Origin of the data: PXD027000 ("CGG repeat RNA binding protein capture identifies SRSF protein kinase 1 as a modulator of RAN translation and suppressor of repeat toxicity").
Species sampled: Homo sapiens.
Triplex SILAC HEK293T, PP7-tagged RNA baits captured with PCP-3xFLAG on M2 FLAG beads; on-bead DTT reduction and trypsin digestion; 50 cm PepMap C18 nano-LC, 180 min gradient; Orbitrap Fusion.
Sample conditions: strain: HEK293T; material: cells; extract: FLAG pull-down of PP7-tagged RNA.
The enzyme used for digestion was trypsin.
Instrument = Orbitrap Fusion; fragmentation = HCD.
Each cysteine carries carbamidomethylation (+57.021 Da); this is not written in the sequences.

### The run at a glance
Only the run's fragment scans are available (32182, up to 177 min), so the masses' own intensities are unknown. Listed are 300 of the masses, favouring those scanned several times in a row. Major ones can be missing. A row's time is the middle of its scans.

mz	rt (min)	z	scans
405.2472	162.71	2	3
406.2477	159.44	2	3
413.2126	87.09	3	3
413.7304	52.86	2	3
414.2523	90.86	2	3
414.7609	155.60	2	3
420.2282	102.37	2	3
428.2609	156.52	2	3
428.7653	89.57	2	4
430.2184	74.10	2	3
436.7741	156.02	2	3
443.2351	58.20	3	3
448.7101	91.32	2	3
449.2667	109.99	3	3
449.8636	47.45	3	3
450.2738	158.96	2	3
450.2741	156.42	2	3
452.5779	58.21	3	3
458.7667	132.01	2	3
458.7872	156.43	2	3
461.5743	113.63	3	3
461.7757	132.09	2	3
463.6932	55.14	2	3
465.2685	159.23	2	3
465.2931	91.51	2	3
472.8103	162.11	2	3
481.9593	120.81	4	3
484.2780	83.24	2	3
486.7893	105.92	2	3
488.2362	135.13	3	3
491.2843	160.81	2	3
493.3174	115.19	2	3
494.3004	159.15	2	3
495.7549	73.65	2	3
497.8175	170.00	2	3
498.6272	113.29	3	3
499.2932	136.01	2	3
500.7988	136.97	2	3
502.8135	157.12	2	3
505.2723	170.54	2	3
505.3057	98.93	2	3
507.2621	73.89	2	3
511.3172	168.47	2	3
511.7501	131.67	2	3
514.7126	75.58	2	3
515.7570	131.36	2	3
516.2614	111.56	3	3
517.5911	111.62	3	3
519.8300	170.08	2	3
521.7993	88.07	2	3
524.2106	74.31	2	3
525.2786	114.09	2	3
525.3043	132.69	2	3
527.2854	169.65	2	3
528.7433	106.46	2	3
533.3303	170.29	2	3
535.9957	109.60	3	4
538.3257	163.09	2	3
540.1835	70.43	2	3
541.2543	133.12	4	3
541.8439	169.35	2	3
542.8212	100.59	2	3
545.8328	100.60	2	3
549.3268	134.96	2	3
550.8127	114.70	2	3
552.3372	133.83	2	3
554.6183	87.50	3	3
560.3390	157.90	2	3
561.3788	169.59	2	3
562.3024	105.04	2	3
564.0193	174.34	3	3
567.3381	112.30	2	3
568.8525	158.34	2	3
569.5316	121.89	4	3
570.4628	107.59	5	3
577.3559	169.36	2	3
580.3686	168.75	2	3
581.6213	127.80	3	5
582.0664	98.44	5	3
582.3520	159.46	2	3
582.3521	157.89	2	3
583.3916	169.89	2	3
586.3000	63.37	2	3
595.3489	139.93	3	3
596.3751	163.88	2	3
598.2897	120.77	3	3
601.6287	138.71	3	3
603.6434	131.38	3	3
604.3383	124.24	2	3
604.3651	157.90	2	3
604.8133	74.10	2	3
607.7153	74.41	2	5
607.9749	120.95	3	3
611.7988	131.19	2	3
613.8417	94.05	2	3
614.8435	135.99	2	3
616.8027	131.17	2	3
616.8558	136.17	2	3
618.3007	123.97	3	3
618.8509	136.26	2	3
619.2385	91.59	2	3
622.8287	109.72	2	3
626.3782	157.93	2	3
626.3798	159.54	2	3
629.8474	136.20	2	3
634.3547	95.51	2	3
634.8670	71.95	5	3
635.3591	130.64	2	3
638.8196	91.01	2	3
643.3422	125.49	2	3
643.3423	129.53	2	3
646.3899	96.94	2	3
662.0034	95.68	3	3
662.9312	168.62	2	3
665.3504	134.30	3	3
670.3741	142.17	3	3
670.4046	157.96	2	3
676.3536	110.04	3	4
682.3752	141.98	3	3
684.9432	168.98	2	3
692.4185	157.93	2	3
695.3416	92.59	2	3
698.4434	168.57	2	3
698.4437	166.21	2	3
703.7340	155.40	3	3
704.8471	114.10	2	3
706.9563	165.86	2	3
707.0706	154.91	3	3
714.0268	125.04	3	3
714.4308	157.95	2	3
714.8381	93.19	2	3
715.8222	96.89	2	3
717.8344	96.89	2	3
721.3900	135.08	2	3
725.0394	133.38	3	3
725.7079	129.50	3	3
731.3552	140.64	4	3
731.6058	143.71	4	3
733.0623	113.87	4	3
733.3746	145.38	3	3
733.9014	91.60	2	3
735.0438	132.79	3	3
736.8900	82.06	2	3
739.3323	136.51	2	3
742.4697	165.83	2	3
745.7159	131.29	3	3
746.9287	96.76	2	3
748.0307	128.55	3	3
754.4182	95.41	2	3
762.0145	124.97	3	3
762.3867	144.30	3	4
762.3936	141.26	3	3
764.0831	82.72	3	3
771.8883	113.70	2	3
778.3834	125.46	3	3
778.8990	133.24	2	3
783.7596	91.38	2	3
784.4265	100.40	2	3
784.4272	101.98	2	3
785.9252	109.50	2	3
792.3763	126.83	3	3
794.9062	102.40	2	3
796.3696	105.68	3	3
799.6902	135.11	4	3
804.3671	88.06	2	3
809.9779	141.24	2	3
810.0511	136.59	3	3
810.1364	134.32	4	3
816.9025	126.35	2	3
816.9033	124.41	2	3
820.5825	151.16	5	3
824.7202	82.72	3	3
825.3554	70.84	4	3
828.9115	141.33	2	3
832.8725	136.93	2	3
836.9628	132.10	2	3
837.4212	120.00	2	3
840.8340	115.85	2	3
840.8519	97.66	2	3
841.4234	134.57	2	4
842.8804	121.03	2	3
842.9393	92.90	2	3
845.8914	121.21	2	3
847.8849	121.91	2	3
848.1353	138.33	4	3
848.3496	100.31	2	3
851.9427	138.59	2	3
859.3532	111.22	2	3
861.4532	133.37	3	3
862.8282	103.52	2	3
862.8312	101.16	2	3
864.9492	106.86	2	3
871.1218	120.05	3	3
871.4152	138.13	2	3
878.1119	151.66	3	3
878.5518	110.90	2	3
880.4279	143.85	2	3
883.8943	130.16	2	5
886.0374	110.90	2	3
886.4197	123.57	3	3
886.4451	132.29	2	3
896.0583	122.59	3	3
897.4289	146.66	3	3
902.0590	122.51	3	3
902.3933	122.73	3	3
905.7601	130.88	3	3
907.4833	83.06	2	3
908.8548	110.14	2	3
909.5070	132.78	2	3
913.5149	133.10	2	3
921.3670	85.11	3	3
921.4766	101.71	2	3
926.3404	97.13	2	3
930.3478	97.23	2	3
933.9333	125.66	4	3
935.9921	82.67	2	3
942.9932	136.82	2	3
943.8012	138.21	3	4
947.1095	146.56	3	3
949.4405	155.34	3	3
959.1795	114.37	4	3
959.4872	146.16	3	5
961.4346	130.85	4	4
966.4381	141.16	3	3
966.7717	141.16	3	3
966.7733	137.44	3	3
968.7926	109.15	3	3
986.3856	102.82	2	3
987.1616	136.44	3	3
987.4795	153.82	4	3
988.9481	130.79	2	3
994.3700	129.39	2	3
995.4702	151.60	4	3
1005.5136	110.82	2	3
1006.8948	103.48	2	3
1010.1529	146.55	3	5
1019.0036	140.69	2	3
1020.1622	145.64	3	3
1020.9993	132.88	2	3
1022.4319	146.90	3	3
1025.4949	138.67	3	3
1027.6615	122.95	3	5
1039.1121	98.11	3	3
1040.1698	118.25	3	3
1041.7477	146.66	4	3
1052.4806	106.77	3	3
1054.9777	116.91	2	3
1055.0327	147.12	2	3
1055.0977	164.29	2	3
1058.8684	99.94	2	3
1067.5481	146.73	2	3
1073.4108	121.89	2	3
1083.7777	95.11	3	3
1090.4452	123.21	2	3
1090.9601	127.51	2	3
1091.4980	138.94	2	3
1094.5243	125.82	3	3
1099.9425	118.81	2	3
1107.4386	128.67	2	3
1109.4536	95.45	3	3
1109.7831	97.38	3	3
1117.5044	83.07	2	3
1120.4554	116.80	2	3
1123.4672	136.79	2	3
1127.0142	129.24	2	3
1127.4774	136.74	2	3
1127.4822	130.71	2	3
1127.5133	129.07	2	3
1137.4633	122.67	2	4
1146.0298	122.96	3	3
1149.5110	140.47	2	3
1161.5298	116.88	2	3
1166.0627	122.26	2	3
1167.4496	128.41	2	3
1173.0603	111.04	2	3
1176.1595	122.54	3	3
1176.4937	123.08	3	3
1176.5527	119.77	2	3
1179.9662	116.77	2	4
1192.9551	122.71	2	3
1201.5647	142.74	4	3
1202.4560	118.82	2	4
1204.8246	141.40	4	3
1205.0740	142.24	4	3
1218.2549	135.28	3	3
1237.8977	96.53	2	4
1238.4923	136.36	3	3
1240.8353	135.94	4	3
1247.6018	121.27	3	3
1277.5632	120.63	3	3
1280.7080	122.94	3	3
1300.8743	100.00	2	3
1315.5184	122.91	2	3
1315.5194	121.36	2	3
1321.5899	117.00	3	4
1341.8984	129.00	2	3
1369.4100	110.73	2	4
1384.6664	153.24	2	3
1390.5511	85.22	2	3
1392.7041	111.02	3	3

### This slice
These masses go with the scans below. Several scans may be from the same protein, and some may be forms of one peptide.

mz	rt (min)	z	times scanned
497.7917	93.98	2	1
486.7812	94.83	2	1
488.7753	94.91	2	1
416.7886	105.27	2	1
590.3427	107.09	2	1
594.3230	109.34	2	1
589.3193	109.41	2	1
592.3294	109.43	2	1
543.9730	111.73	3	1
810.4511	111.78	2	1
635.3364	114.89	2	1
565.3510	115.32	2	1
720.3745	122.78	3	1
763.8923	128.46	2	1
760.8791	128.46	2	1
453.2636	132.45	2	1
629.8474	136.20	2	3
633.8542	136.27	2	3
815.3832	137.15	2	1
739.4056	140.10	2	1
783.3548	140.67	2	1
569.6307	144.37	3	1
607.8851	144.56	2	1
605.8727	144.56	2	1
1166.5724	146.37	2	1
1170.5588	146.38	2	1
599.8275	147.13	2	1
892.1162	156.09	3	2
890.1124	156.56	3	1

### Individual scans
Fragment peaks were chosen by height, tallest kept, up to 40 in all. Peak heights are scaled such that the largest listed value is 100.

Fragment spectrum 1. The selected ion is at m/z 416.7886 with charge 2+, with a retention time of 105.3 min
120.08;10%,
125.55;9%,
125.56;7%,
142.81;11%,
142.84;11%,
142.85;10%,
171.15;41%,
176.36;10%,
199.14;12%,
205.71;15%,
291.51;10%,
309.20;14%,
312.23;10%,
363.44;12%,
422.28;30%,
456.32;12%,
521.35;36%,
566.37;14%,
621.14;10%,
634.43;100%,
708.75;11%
Peptide call: VVLVLAGR[+6.0201] (0.99)
Fragment matches: {"171.15": "a(2)", "199.14": "b(2)", "309.20": "y(3)", "312.23": "b(3)", "422.28": "y(4)", "521.35": "y(5)", "634.43": "y(6)"}

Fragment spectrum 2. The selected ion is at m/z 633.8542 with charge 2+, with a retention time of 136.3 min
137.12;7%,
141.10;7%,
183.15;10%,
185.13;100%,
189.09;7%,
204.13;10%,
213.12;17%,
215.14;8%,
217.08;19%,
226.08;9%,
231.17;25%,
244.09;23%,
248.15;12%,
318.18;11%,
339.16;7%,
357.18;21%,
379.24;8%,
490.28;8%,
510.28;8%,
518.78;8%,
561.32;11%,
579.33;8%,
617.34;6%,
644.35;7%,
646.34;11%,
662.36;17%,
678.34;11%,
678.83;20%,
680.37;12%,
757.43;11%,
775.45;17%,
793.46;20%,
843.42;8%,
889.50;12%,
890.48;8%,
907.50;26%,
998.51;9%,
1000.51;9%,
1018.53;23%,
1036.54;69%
Peptide call: EK[+8.0142]LEATINELV (0.99)
Fragment matches: {"215.14": "internal TI", "226.08": "internal NE-18", "231.17": "y(2)", "244.09": "internal NE", "248.15": "b(2)-18", "339.16": "internal INE-18", "357.18": "internal INE", "379.24": "b(3)", "490.28": "b(4)-18", "518.78": "b(9)^2", "561.32": "b(5)-18", "579.33": "b(5)", "662.36": "b(6)-18", "680.37": "b(6)", "775.45": "b(7)-18", "793.46": "b(7)", "889.50": "b(8)-18", "890.48": "b(8)-17", "907.50": "b(8)", "1018.53": "b(9)-18", "1036.54": "b(9)"}

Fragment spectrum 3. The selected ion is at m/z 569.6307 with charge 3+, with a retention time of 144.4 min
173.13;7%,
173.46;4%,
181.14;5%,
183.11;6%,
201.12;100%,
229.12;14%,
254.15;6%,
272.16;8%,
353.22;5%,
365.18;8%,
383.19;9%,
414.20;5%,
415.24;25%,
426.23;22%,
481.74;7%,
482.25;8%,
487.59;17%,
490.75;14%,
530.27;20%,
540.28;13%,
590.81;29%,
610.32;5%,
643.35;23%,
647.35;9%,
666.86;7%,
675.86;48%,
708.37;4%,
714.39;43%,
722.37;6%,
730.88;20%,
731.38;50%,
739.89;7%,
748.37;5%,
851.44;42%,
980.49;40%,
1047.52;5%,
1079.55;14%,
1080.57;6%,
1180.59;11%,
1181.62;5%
Peptide call: DLQGLTVEHAIDSFR[+6.0201] (0.99)
Fragment matches: {"181.14": "y(1)", "201.12": "a(2)", "229.12": "b(2)", "254.15": "internal GLT-18", "272.16": "internal GLT", "414.20": "b(4)", "415.24": "y(3)", "426.23": "y(7)^2", "481.74": "y(8)-18^2", "482.25": "y(8)-18^2+i", "490.75": "y(8)^2", "530.27": "y(4)", "540.28": "y(9)^2", "590.81": "y(10)^2", "610.32": "b(6)-18", "643.35": "y(5)", "647.35": "y(11)^2", "666.86": "y(12)-18^2", "675.86": "y(12)^2", "714.39": "y(6)", "730.88": "y(13)-18^2", "731.38": "y(13)-17^2", "739.89": "y(13)^2", "851.44": "y(7)", "980.49": "y(8)", "1047.52": "b(10)-17", "1079.55": "y(9)", "1180.59": "y(10)"}

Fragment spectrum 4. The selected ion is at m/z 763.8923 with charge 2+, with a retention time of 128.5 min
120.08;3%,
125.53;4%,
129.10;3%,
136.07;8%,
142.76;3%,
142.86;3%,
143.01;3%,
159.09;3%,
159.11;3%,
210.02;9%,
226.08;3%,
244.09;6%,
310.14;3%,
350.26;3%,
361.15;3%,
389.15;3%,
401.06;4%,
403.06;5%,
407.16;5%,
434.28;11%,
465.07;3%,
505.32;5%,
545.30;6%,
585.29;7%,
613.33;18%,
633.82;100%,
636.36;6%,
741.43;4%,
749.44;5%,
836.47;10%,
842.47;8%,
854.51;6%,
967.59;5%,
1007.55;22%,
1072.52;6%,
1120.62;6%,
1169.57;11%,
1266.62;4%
Peptide call: ENYLGNSLMAPVGR[+6.0201] (0.99)
Fragment matches: {"136.07": "imm(Y)", "226.08": "b(2)-18", "244.09": "b(2)", "389.15": "b(3)-18", "407.16": "b(3)", "434.28": "y(4)", "505.32": "y(5)", "636.36": "y(6)", "749.44": "y(7)", "836.47": "y(8)", "1007.55": "y(10)", "1120.62": "y(11)"}

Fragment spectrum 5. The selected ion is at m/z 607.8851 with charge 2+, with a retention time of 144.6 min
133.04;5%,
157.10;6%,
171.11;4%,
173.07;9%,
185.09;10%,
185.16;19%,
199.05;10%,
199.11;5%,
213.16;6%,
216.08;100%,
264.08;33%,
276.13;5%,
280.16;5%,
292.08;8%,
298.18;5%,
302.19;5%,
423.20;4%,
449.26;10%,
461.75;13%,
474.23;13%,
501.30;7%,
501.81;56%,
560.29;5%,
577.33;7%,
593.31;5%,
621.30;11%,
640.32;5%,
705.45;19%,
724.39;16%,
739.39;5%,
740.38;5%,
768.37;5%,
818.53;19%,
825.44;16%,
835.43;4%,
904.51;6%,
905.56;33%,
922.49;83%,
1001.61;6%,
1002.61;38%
Peptide call: VLPSIVNEVLK[+4.0251] (0.75) or another sequence or form (0.25)
Fragment matches: {"185.16": "a(2)", "213.16": "b(2)", "280.16": "internal LPS-18", "298.18": "internal LPS", "501.81": "y(9)^2", "705.45": "y(6)", "818.53": "y(7)", "905.56": "y(8)", "1002.61": "y(9)"}

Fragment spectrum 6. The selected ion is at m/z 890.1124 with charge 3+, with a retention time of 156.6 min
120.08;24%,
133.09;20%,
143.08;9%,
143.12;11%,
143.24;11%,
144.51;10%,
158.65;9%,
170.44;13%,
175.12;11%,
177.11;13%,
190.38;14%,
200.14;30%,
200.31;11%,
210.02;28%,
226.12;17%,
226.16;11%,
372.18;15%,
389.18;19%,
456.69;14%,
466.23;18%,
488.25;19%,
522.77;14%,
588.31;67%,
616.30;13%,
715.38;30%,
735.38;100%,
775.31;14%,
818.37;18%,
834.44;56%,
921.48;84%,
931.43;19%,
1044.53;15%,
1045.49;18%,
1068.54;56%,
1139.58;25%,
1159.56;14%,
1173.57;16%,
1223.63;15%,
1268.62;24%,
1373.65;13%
Peptide call: NLPQYVSNELLEEAFSVFGQVER (0.99)
Fragment matches: {"120.08": "imm(F)", "175.12": "y(1)", "200.14": "a(2)", "226.12": "internal PQ", "372.18": "internal LEE", "389.18": "internal PQY", "488.25": "internal PQYV", "588.31": "y(5)", "616.30": "b(5)", "715.38": "b(6)", "735.38": "y(6)", "834.44": "y(7)", "921.48": "y(8)", "1045.49": "b(9)", "1068.54": "y(9)", "1139.58": "y(10)", "1268.62": "y(11)"}

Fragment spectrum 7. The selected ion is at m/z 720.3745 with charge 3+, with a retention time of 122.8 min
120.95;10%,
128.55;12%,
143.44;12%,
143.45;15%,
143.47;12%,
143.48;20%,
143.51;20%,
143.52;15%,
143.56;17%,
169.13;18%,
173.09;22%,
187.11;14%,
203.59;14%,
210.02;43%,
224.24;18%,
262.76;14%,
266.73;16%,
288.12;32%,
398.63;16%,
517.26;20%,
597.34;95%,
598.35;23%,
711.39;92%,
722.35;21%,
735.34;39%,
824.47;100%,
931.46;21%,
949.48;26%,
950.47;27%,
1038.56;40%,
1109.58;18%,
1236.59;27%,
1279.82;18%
Peptide call: EAGTK[+8.0142]EEPVTADVINPMALR[+10.0083] (0.90)
Fragment matches: {"173.09": "a(2)", "288.12": "internal TAD", "517.26": "b(10)-17^2", "597.34": "y(5)", "711.39": "y(6)", "735.34": "b(7)-18", "824.47": "y(7)", "931.46": "b(18)^2", "949.48": "b(9)", "1038.56": "y(9)", "1236.59": "b(12)"}

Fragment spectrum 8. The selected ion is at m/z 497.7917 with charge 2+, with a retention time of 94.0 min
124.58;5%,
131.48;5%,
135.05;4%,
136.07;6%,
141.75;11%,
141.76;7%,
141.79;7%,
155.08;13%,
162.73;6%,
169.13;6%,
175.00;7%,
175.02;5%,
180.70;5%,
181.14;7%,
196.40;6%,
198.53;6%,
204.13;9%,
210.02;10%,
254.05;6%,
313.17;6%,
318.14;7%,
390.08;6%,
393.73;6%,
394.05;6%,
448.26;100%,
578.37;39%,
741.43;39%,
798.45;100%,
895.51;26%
Peptide call: VPGYGLQVR[+6.0201] (0.99)
Fragment matches: {"136.07": "imm(Y)", "155.08": "internal PG", "169.13": "a(2)", "181.14": "y(1)", "318.14": "internal PGY", "448.26": "y(8)^2", "578.37": "y(5)", "741.43": "y(6)", "798.45": "y(7)", "895.51": "y(8)"}

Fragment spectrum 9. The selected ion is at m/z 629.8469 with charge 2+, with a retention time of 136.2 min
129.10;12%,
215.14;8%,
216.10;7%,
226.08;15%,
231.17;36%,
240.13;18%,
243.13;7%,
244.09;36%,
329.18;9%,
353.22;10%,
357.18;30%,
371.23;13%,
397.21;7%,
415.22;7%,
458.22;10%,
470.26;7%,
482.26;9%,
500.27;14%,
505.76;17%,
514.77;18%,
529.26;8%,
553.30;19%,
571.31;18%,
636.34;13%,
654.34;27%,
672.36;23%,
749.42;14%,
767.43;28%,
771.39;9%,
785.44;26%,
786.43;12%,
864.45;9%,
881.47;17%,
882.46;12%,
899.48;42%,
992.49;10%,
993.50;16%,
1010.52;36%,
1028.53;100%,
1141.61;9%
Relative to scan 2, the neutral mass is about 8.01 Da lighter. The peaks in common include that scan's y(2). Shifted by that mass: scan 2's b(3) to 371.23, b(5) to 571.31, b(6) to 672.36, b(7) to 785.44, b(8) to 899.48.
Peptide call: EKLEATINELV (0.99)
Fragment matches: {"215.14": "internal TI", "216.10": "internal NE-28", "226.08": "internal NE-18", "231.17": "y(2)", "240.13": "b(2)-18", "243.13": "internal LE", "244.09": "internal NE", "329.18": "internal TIN", "353.22": "b(3)-18", "357.18": "internal INE", "371.23": "b(3)", "415.22": "internal LEAT", "458.22": "internal TINE", "470.26": "internal INEL", "482.26": "b(4)-18", "500.27": "b(4)", "505.76": "b(9)-18^2", "514.77": "b(9)^2", "553.30": "b(5)-18", "571.31": "b(5)", "654.34": "b(6)-18", "672.36": "b(6)", "767.43": "b(7)-18", "785.44": "b(7)", "881.47": "b(8)-18", "899.48": "b(8)", "1010.52": "b(9)-18", "1028.53": "b(9)", "1141.61": "b(10)"}

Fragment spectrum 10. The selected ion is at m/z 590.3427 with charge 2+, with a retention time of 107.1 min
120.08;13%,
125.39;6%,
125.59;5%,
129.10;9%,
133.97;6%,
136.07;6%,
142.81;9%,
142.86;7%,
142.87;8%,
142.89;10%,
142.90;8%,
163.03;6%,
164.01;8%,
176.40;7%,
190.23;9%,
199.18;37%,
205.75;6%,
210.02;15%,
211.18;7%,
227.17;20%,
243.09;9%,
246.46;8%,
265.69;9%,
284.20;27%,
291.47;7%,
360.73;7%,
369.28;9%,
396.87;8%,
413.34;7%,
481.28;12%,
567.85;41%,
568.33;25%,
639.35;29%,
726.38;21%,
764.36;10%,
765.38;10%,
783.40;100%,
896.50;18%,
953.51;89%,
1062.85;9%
Peptide call: LLGLGSASGSVGR[+6.0201] (0.99)
Fragment matches: {"199.18": "a(2)", "227.17": "b(2)", "284.20": "b(3)", "481.28": "y(5)", "639.35": "y(7)", "726.38": "y(8)", "765.38": "y(9)-18", "783.40": "y(9)", "896.50": "y(10)", "953.51": "y(11)"}

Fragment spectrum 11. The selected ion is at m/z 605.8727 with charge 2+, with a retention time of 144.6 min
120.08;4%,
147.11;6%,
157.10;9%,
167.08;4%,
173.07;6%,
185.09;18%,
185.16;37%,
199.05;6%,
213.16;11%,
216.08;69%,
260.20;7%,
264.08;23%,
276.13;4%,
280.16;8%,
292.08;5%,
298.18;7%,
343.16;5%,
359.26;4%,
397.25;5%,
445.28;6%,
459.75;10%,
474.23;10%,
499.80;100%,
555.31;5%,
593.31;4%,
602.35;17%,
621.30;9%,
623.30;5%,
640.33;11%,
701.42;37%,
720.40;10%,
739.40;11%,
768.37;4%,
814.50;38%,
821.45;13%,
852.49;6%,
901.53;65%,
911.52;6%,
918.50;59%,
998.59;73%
Peptide call: VLPSIVNEVLK (0.99)
Fragment matches: {"147.11": "y(1)", "157.10": "internal PS-28", "167.08": "internal PS-18", "185.09": "internal PS", "185.16": "a(2)", "213.16": "b(2)", "260.20": "y(2)", "280.16": "internal LPS-18", "298.18": "internal LPS", "343.16": "internal VNE", "359.26": "y(3)", "397.25": "b(4)", "499.80": "y(9)^2", "602.35": "y(5)", "640.33": "internal PSIVNE", "701.42": "y(6)", "814.50": "y(7)", "901.53": "y(8)", "998.59": "y(9)"}

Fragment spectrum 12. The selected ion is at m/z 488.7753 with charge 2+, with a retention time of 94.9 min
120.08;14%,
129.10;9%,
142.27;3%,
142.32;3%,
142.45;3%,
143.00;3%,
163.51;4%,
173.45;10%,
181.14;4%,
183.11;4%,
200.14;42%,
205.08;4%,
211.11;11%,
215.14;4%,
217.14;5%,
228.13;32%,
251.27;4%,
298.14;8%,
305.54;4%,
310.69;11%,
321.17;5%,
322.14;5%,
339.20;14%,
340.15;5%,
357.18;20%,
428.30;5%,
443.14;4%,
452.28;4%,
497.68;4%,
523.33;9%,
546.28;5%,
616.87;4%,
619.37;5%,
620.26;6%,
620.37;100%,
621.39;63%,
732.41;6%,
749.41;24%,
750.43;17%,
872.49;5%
Peptide call: NLEPALPGR[+10.0083] (0.99)
Fragment matches: {"200.14": "a(2)", "211.11": "b(2)-17", "228.13": "b(2)", "298.14": "internal EPA", "310.69": "y(6)^2", "339.20": "y(3)", "340.15": "b(3)-17", "357.18": "b(3)", "452.28": "y(4)", "523.33": "y(5)", "620.37": "y(6)", "749.41": "y(7)"}

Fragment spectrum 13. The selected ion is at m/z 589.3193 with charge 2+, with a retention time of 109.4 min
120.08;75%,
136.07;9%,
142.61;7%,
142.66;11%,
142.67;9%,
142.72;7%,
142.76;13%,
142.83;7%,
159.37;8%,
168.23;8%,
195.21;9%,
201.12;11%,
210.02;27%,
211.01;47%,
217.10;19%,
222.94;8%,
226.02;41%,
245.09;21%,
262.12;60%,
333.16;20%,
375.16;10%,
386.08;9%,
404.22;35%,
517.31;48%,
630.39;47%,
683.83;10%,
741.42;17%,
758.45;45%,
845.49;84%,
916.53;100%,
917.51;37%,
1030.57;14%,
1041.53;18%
Peptide call: FNASQLITQR (0.99)
Fragment matches: {"120.08": "imm(F)", "245.09": "b(2)-17", "262.12": "b(2)", "333.16": "b(3)", "404.22": "y(3)", "517.31": "y(4)", "630.39": "y(5)", "741.42": "y(6)-17", "758.45": "y(6)", "845.49": "y(7)", "916.53": "y(8)", "1030.57": "y(9)"}

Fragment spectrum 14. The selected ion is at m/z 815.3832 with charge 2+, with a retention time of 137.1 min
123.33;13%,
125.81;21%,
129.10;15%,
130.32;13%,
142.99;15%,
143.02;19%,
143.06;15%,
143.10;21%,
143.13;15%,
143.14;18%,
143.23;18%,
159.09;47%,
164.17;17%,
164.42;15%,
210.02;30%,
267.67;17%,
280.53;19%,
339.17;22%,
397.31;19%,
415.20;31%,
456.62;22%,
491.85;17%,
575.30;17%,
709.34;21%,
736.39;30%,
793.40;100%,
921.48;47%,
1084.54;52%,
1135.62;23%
Peptide call: LDWMYQGPGGMVNR[+6.0201] (0.90)
Fragment matches: {"159.09": "imm(W)", "415.20": "b(3)", "736.39": "y(7)", "793.40": "y(8)", "921.48": "y(9)", "1084.54": "y(10)"}

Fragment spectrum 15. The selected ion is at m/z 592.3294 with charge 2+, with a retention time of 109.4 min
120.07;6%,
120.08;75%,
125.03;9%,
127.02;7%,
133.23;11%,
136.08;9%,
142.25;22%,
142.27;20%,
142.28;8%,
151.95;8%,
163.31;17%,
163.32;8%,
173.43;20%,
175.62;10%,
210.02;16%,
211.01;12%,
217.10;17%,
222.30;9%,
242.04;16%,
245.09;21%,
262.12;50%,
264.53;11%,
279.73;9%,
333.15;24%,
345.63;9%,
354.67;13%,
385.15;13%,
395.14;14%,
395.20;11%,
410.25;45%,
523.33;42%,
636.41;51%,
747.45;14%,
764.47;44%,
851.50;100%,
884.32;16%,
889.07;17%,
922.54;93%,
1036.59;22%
Relative to scan 13, the neutral mass is about 6.02 Da heavier. The peaks in common include that scan's b(2) and b(3). Shifted by that mass: that scan's y(3) to 410.25, y(4) to 523.33, y(5) to 636.41, y(6) to 764.47, y(7) to 851.50.
Peptide call: FNASQLITQR[+6.0201] (0.99)
Fragment matches: {"120.08": "imm(F)", "245.09": "b(2)-17", "262.12": "b(2)", "333.15": "b(3)", "410.25": "y(3)", "523.33": "y(4)", "636.41": "y(5)", "747.45": "y(6)-17", "764.47": "y(6)", "851.50": "y(7)", "922.54": "y(8)", "1036.59": "y(9)"}

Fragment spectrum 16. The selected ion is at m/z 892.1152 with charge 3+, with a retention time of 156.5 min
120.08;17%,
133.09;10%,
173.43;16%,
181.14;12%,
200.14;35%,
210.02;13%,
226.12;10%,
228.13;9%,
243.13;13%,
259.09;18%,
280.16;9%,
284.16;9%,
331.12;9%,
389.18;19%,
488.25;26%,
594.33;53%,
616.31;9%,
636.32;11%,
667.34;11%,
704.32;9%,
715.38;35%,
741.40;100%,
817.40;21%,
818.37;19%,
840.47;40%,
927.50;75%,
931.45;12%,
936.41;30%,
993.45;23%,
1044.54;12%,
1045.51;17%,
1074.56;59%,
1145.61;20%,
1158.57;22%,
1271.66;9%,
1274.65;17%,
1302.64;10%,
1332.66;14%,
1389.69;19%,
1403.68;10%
Against scan 6, this peptide measures about 6.01 Da heavier. The peaks in common include that scan's b(5), b(6) and b(9). Shifted by that mass: scan 6's y(5) to 594.33, y(6) to 741.40, y(7) to 840.47, y(8) to 927.50, y(9) to 1074.56.
Peptide call: NLPQYVSNELLEEAFSVFGQVER[+6.0201] (0.98)
Fragment matches: {"120.08": "imm(F)", "181.14": "y(1)", "200.14": "a(2)", "226.12": "internal PQ", "228.13": "b(2)", "243.13": "internal EL", "259.09": "internal EE", "331.12": "internal SNE", "389.18": "internal PQY", "488.25": "internal PQYV", "594.33": "y(5)", "616.31": "b(5)", "715.38": "b(6)", "741.40": "y(6)", "840.47": "y(7)", "927.50": "y(8)", "1045.51": "b(9)", "1074.56": "y(9)", "1145.61": "y(10)", "1158.57": "b(10)", "1271.66": "b(11)", "1274.65": "y(11)", "1403.68": "y(12)"}

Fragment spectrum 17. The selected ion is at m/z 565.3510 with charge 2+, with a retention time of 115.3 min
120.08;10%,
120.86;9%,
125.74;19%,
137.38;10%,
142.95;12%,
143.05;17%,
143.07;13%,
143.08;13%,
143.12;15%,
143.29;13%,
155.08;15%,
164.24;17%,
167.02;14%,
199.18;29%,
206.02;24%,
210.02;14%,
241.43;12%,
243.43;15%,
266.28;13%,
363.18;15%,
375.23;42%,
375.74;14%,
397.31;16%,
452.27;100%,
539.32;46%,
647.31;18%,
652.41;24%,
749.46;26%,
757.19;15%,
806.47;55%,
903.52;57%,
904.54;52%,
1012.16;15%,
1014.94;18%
Peptide call: LIPGPLSPVAR[+10.0083] (0.99)
Fragment matches: {"155.08": "internal PG", "199.18": "a(2)", "375.23": "y(7)^2", "452.27": "y(9)^2", "539.32": "y(5)", "652.41": "y(6)", "749.46": "y(7)", "806.47": "y(8)", "903.52": "y(9)"}

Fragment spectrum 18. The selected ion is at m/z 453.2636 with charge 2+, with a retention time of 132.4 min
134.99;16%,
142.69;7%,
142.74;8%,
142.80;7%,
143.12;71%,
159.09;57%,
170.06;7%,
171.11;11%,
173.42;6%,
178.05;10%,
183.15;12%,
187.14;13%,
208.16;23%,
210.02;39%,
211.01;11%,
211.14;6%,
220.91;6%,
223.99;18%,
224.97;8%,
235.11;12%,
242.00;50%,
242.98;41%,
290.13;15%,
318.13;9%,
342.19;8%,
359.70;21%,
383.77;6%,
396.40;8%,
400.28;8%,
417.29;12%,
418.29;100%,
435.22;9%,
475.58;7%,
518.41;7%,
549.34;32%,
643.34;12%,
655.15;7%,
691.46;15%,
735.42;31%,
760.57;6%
Peptide call: GLWMPLGK[+4.0251] (0.98)
Fragment matches: {"143.12": "a(2)", "159.09": "imm(W)", "171.11": "b(2)", "183.15": "internal PL-28", "208.16": "y(2)", "211.14": "internal PL", "290.13": "internal WM-28", "318.13": "internal WM", "342.19": "internal MPL", "359.70": "y(6)-17^2", "418.29": "y(4)", "549.34": "y(5)", "735.42": "y(6)"}

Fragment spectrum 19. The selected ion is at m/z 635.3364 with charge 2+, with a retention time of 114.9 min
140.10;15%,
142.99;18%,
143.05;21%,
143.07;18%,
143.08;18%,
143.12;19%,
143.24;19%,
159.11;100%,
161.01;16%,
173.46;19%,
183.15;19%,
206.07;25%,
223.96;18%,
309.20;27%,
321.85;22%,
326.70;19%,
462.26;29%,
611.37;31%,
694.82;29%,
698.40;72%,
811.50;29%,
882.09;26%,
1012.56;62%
Peptide call: EQNSLSLLEAR[+10.0083] (0.90)
Fragment matches: {"611.37": "y(5)", "698.40": "y(6)", "811.50": "y(7)", "1012.56": "y(9)"}

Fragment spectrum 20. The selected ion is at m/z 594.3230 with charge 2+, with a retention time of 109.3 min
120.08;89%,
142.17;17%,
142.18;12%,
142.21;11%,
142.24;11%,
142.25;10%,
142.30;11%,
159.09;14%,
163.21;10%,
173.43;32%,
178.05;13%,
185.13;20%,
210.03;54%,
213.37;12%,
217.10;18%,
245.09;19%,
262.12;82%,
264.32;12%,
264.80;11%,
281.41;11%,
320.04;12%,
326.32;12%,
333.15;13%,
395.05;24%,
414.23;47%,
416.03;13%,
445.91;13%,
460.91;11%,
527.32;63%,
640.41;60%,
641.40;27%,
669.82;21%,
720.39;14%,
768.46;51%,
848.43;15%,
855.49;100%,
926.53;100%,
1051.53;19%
Relative to scan 13, the neutral mass is about 10.01 Da heavier. Recurring here: that scan's b(2) and b(3). Shifted by that mass: scan 13's y(3) to 414.23, y(4) to 527.32, y(5) to 640.41, y(6) to 768.46, y(7) to 855.49.
Peptide call: FNASQLITQR[+10.0083] (0.99)
Fragment matches: {"120.08": "imm(F)", "185.13": "y(1)", "245.09": "b(2)-17", "262.12": "b(2)", "333.15": "b(3)", "414.23": "y(3)", "527.32": "y(4)", "640.41": "y(5)", "768.46": "y(6)", "855.49": "y(7)", "926.53": "y(8)"}

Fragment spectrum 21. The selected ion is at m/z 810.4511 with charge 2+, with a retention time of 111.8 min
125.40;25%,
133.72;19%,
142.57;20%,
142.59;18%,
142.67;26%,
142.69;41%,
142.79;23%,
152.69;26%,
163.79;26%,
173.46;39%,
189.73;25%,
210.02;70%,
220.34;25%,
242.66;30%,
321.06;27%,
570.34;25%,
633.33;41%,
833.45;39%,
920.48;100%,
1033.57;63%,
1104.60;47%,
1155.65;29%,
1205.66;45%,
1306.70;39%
Peptide call: VLTTTALSTVSSGVQR (0.90)
Fragment matches: {"633.33": "y(6)", "833.45": "y(8)", "920.48": "y(9)", "1033.57": "y(10)", "1104.60": "y(11)", "1205.66": "y(12)", "1306.70": "y(13)"}

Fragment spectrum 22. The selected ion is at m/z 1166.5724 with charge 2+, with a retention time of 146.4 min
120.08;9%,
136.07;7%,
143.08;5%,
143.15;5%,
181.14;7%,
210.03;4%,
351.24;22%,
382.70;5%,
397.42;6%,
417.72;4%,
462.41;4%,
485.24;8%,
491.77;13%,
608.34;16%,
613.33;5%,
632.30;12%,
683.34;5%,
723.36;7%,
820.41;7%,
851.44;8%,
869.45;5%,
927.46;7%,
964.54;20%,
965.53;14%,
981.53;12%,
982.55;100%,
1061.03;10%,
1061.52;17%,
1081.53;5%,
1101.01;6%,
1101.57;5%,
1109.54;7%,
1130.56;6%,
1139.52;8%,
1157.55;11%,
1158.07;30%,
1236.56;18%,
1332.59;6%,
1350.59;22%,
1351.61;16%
Peptide call: NPPGFAFVEFEDPR[+6.0201]DAADAVR[+6.0201] (0.90)
Fragment matches: {"120.08": "imm(F)", "143.08": "internal AA", "181.14": "y(1)", "351.24": "y(3)", "608.34": "y(6)", "632.30": "internal PR[+6.0201]DAAD", "723.36": "y(7)", "964.54": "y(9)-18", "965.53": "y(9)-17", "982.55": "y(9)", "1061.03": "y(19)^2", "1109.54": "y(20)^2", "1157.55": "precursor-18^2", "1158.07": "precursor-17^2", "1332.59": "b(12)-18", "1350.59": "b(12)"}

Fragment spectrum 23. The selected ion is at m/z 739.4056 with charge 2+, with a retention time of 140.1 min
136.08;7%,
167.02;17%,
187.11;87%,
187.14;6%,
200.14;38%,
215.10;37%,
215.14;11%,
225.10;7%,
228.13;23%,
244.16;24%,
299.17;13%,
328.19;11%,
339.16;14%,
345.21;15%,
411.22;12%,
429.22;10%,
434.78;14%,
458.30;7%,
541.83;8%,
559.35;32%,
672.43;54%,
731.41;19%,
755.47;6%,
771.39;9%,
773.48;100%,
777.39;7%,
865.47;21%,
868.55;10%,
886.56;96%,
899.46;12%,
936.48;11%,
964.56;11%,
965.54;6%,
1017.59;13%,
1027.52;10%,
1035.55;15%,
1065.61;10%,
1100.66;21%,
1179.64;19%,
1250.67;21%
Peptide call: NLANTVTEEILEK[+4.0251] (0.80) or another sequence or form (0.20)
Fragment matches: {"200.14": "a(2)", "228.13": "b(2)", "299.17": "b(3)", "865.47": "y(7)", "964.56": "y(8)", "1065.61": "y(9)", "1179.64": "y(10)", "1250.67": "y(11)"}

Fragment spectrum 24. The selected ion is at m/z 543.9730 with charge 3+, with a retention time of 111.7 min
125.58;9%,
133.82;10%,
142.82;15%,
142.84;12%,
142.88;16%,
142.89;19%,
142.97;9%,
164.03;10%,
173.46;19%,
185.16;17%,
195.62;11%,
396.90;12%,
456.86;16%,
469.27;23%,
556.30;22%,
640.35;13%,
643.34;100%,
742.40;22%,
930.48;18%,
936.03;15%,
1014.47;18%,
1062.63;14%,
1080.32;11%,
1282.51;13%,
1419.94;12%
Peptide call: VLTTTALSTVSSGVQR[+10.0083] (0.90)
Fragment matches: {"185.16": "a(2)", "469.27": "y(4)", "556.30": "y(5)", "643.34": "y(6)", "742.40": "y(7)", "930.48": "y(9)"}

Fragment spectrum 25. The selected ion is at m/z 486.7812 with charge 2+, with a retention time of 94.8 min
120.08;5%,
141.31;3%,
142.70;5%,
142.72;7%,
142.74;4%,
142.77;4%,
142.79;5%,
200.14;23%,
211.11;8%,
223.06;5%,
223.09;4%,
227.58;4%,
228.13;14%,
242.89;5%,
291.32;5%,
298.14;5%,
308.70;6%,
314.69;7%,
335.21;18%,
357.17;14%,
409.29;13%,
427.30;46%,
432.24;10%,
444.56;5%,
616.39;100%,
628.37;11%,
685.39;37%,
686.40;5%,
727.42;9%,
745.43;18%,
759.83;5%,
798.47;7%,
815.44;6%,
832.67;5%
Compared with scan 12, the neutral mass is about 3.99 Da lighter. Recurring here: that scan's b(2) and b(3). Shifted by that mass, divided by the ion's charge: scan 12's y(3) to 335.21, y(6) to 616.39, y(6)^2 to 308.70, y(7) to 745.43.
Peptide call: NLEPALPGR[+6.0201] (0.60) or another sequence or form (0.40)
Fragment matches: {"200.14": "a(2)", "211.11": "b(2)-17", "228.13": "b(2)", "298.14": "internal EPA", "308.70": "y(6)^2", "335.21": "y(3)", "357.17": "b(3)", "616.39": "y(6)", "727.42": "y(7)-18", "745.43": "y(7)"}

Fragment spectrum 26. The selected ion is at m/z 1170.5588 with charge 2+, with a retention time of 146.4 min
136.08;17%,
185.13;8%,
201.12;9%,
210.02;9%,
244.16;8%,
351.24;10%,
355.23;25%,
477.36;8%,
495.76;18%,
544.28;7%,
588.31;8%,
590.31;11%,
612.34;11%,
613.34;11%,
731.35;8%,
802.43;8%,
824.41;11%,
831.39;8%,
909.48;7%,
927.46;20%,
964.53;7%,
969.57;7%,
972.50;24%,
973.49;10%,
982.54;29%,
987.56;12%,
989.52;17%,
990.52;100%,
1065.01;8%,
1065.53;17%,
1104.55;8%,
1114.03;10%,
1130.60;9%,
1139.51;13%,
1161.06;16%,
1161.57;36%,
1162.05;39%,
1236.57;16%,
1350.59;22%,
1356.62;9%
Against scan 22, this peptide measures about 7.97 Da heavier. Shared peaks include that scan's b(12). Shifted by that mass, divided by the ion's charge: that scan's y(9) to 990.52, y(19)^2 to 1065.01.
Peptide call: NPPGFAFVEFEDPR[+10.0083]DAADAVR[+10.0083] (0.90)
Fragment matches: {"185.13": "y(1)", "355.23": "y(3)", "544.28": "y(10)-18^2", "612.34": "y(6)", "731.35": "b(7)", "972.50": "y(9)-18", "973.49": "y(9)-17", "990.52": "y(9)", "1065.01": "y(19)^2", "1104.55": "y(20)-18^2", "1161.57": "precursor-18^2", "1162.05": "precursor-17^2", "1350.59": "b(12)"}

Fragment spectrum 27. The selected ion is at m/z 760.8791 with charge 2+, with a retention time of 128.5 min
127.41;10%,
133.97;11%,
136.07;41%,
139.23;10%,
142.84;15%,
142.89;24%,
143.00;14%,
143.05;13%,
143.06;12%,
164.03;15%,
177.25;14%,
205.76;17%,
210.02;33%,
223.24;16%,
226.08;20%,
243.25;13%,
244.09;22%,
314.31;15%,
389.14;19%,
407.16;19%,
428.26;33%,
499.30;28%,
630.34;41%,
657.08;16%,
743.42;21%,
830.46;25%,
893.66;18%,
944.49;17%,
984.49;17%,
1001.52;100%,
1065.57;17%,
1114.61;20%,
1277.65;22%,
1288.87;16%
Relative to scan 4, this peptide measures about 6.03 Da lighter. The peaks in common include that scan's b(2) and b(3). Moved by the same mass: scan 4's y(4) to 428.26, y(5) to 499.30, y(6) to 630.34, y(7) to 743.42, y(8) to 830.46.
Peptide call: ENYLGNSLMAPVGR (0.99)
Fragment matches: {"136.07": "imm(Y)", "226.08": "b(2)-18", "244.09": "b(2)", "389.14": "b(3)-18", "407.16": "b(3)", "428.26": "y(4)", "499.30": "y(5)", "630.34": "y(6)", "743.42": "y(7)", "830.46": "y(8)", "944.49": "y(9)", "984.49": "y(10)-17", "1001.52": "y(10)", "1114.61": "y(11)", "1277.65": "y(12)"}

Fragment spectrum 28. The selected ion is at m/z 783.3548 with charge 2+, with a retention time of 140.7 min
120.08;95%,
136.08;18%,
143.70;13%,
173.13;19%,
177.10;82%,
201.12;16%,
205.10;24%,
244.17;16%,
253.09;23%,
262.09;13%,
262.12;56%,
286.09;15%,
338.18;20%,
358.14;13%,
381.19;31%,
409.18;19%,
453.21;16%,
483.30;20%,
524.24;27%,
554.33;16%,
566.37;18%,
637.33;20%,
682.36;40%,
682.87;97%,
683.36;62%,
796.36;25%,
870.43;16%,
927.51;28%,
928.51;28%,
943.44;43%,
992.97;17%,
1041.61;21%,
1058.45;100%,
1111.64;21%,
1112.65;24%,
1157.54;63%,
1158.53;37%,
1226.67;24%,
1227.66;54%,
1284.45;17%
Peptide call: GFGFVDFNSEEDAK[+4.0251] (0.90)
Fragment matches: {"120.08": "imm(F)", "177.10": "a(2)", "205.10": "b(2)", "262.12": "b(3)", "381.19": "a(4)", "409.18": "b(4)", "796.36": "y(7)", "943.44": "y(8)", "1058.45": "y(9)", "1157.54": "y(10)"}

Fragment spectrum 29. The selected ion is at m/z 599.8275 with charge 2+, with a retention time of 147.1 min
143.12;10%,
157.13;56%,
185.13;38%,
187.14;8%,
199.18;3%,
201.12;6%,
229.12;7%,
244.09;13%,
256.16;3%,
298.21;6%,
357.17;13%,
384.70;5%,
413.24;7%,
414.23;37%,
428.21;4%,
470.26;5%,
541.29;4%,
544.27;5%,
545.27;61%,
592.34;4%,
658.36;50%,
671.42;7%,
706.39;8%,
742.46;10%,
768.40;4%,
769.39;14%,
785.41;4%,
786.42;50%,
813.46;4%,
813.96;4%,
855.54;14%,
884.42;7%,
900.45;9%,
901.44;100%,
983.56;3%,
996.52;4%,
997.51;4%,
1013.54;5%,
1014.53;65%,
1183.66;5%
Peptide call: ALLDQLMGTAR[+10.0083] (0.99)
Fragment matches: {"157.13": "a(2)", "185.13": "b(2)", "201.12": "internal LD-28", "229.12": "internal LD", "244.09": "internal DQ", "256.16": "y(2)", "298.21": "b(3)", "384.70": "y(7)-18^2", "413.24": "b(4)", "414.23": "y(4)", "470.26": "internal LLDQ", "541.29": "b(5)", "545.27": "y(5)", "658.36": "y(6)", "768.40": "b(7)-17", "769.39": "y(7)-17", "786.42": "y(7)", "884.42": "y(8)-17", "901.44": "y(8)", "996.52": "b(10)-18", "997.51": "b(10)-17", "1014.53": "b(10)"}

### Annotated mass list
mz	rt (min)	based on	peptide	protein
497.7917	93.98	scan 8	VPGYGLQVR[+6.0201]	CWC25
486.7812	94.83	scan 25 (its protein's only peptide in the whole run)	NLEPALPGR[+6.0201] (uncertain)	MORF4L2, if the peptide is right (rests on one peptide)
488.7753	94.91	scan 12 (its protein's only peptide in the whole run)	NLEPALPGR[+10.0083]	MORF4L2 (rests on one peptide)
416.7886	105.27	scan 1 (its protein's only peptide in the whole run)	VVLVLAGR[+6.0201]	RPL27 (rests on one peptide)
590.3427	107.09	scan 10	LLGLGSASGSVGR[+6.0201]	MMTAG2
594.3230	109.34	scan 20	FNASQLITQR[+10.0083]	PHB2
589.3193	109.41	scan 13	FNASQLITQR	PHB2
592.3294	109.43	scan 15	FNASQLITQR[+6.0201]	PHB2
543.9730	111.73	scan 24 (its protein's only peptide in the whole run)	VLTTTALSTVSSGVQR[+10.0083]	CLASP2 (rests on one peptide)
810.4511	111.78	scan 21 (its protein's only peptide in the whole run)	VLTTTALSTVSSGVQR	CLASP2 (rests on one peptide)
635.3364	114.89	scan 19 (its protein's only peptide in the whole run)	EQNSLSLLEAR[+10.0083]	PNISR (rests on one peptide)
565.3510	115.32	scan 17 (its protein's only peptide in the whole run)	LIPGPLSPVAR[+10.0083]	PRRC2A (rests on one peptide)
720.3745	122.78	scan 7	EAGTK[+8.0142]EEPVTADVINPMALR[+10.0083]	SART1
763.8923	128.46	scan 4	ENYLGNSLMAPVGR[+6.0201]	MMTAG2
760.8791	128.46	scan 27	ENYLGNSLMAPVGR	MMTAG2
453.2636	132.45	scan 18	GLWMPLGK[+4.0251]	RP9
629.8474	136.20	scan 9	EKLEATINELV	TXN
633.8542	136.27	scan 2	EK[+8.0142]LEATINELV	TXN
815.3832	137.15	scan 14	LDWMYQGPGGMVNR[+6.0201]	CWC25
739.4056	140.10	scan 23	NLANTVTEEILEK[+4.0251] (uncertain)	SYNCRIP, if the peptide is right
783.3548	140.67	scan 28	GFGFVDFNSEEDAK[+4.0251]	NCL
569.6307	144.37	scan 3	DLQGLTVEHAIDSFR[+6.0201]	SART1
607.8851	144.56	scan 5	VLPSIVNEVLK[+4.0251] (uncertain)	PHB2, if the peptide is right
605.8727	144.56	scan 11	VLPSIVNEVLK	PHB2
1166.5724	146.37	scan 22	NPPGFAFVEFEDPR[+6.0201]DAADAVR[+6.0201]	SRSF3
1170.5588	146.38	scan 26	NPPGFAFVEFEDPR[+10.0083]DAADAVR[+10.0083]	SRSF3
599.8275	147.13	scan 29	ALLDQLMGTAR[+10.0083]	LUC7L
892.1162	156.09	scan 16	NLPQYVSNELLEEAFSVFGQVER[+6.0201]	NONO
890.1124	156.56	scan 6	NLPQYVSNELLEEAFSVFGQVER	NONO

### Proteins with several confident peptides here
- Scans 3 and 7: 2 peptides of U4/U6.U5 tri-snRNP-associated protein 1 (SART1, O43290). These scans cover residues 143-162 and 253-267 of its 800 residues.
- Scans 4, 10 and 27: 2 peptides of Multiple myeloma tumor-associated protein 2 (MMTAG2, Q9BU76). These scans cover residues 28-41 and 118-130 of its 263 residues.
- Scans 8 and 14: 2 peptides of Pre-mRNA-splicing factor CWC25 homolog (CWC25, Q9NXE8). These scans cover residues 70-83 and 224-232 of its 425 residues.
- Scans 11, 13, 15 and 20: 2 peptides of Prohibitin-2 (PHB2, Q99623). These scans cover residues 132-142 and 148-157 of its 299 residues. Scan 5 may belong here too.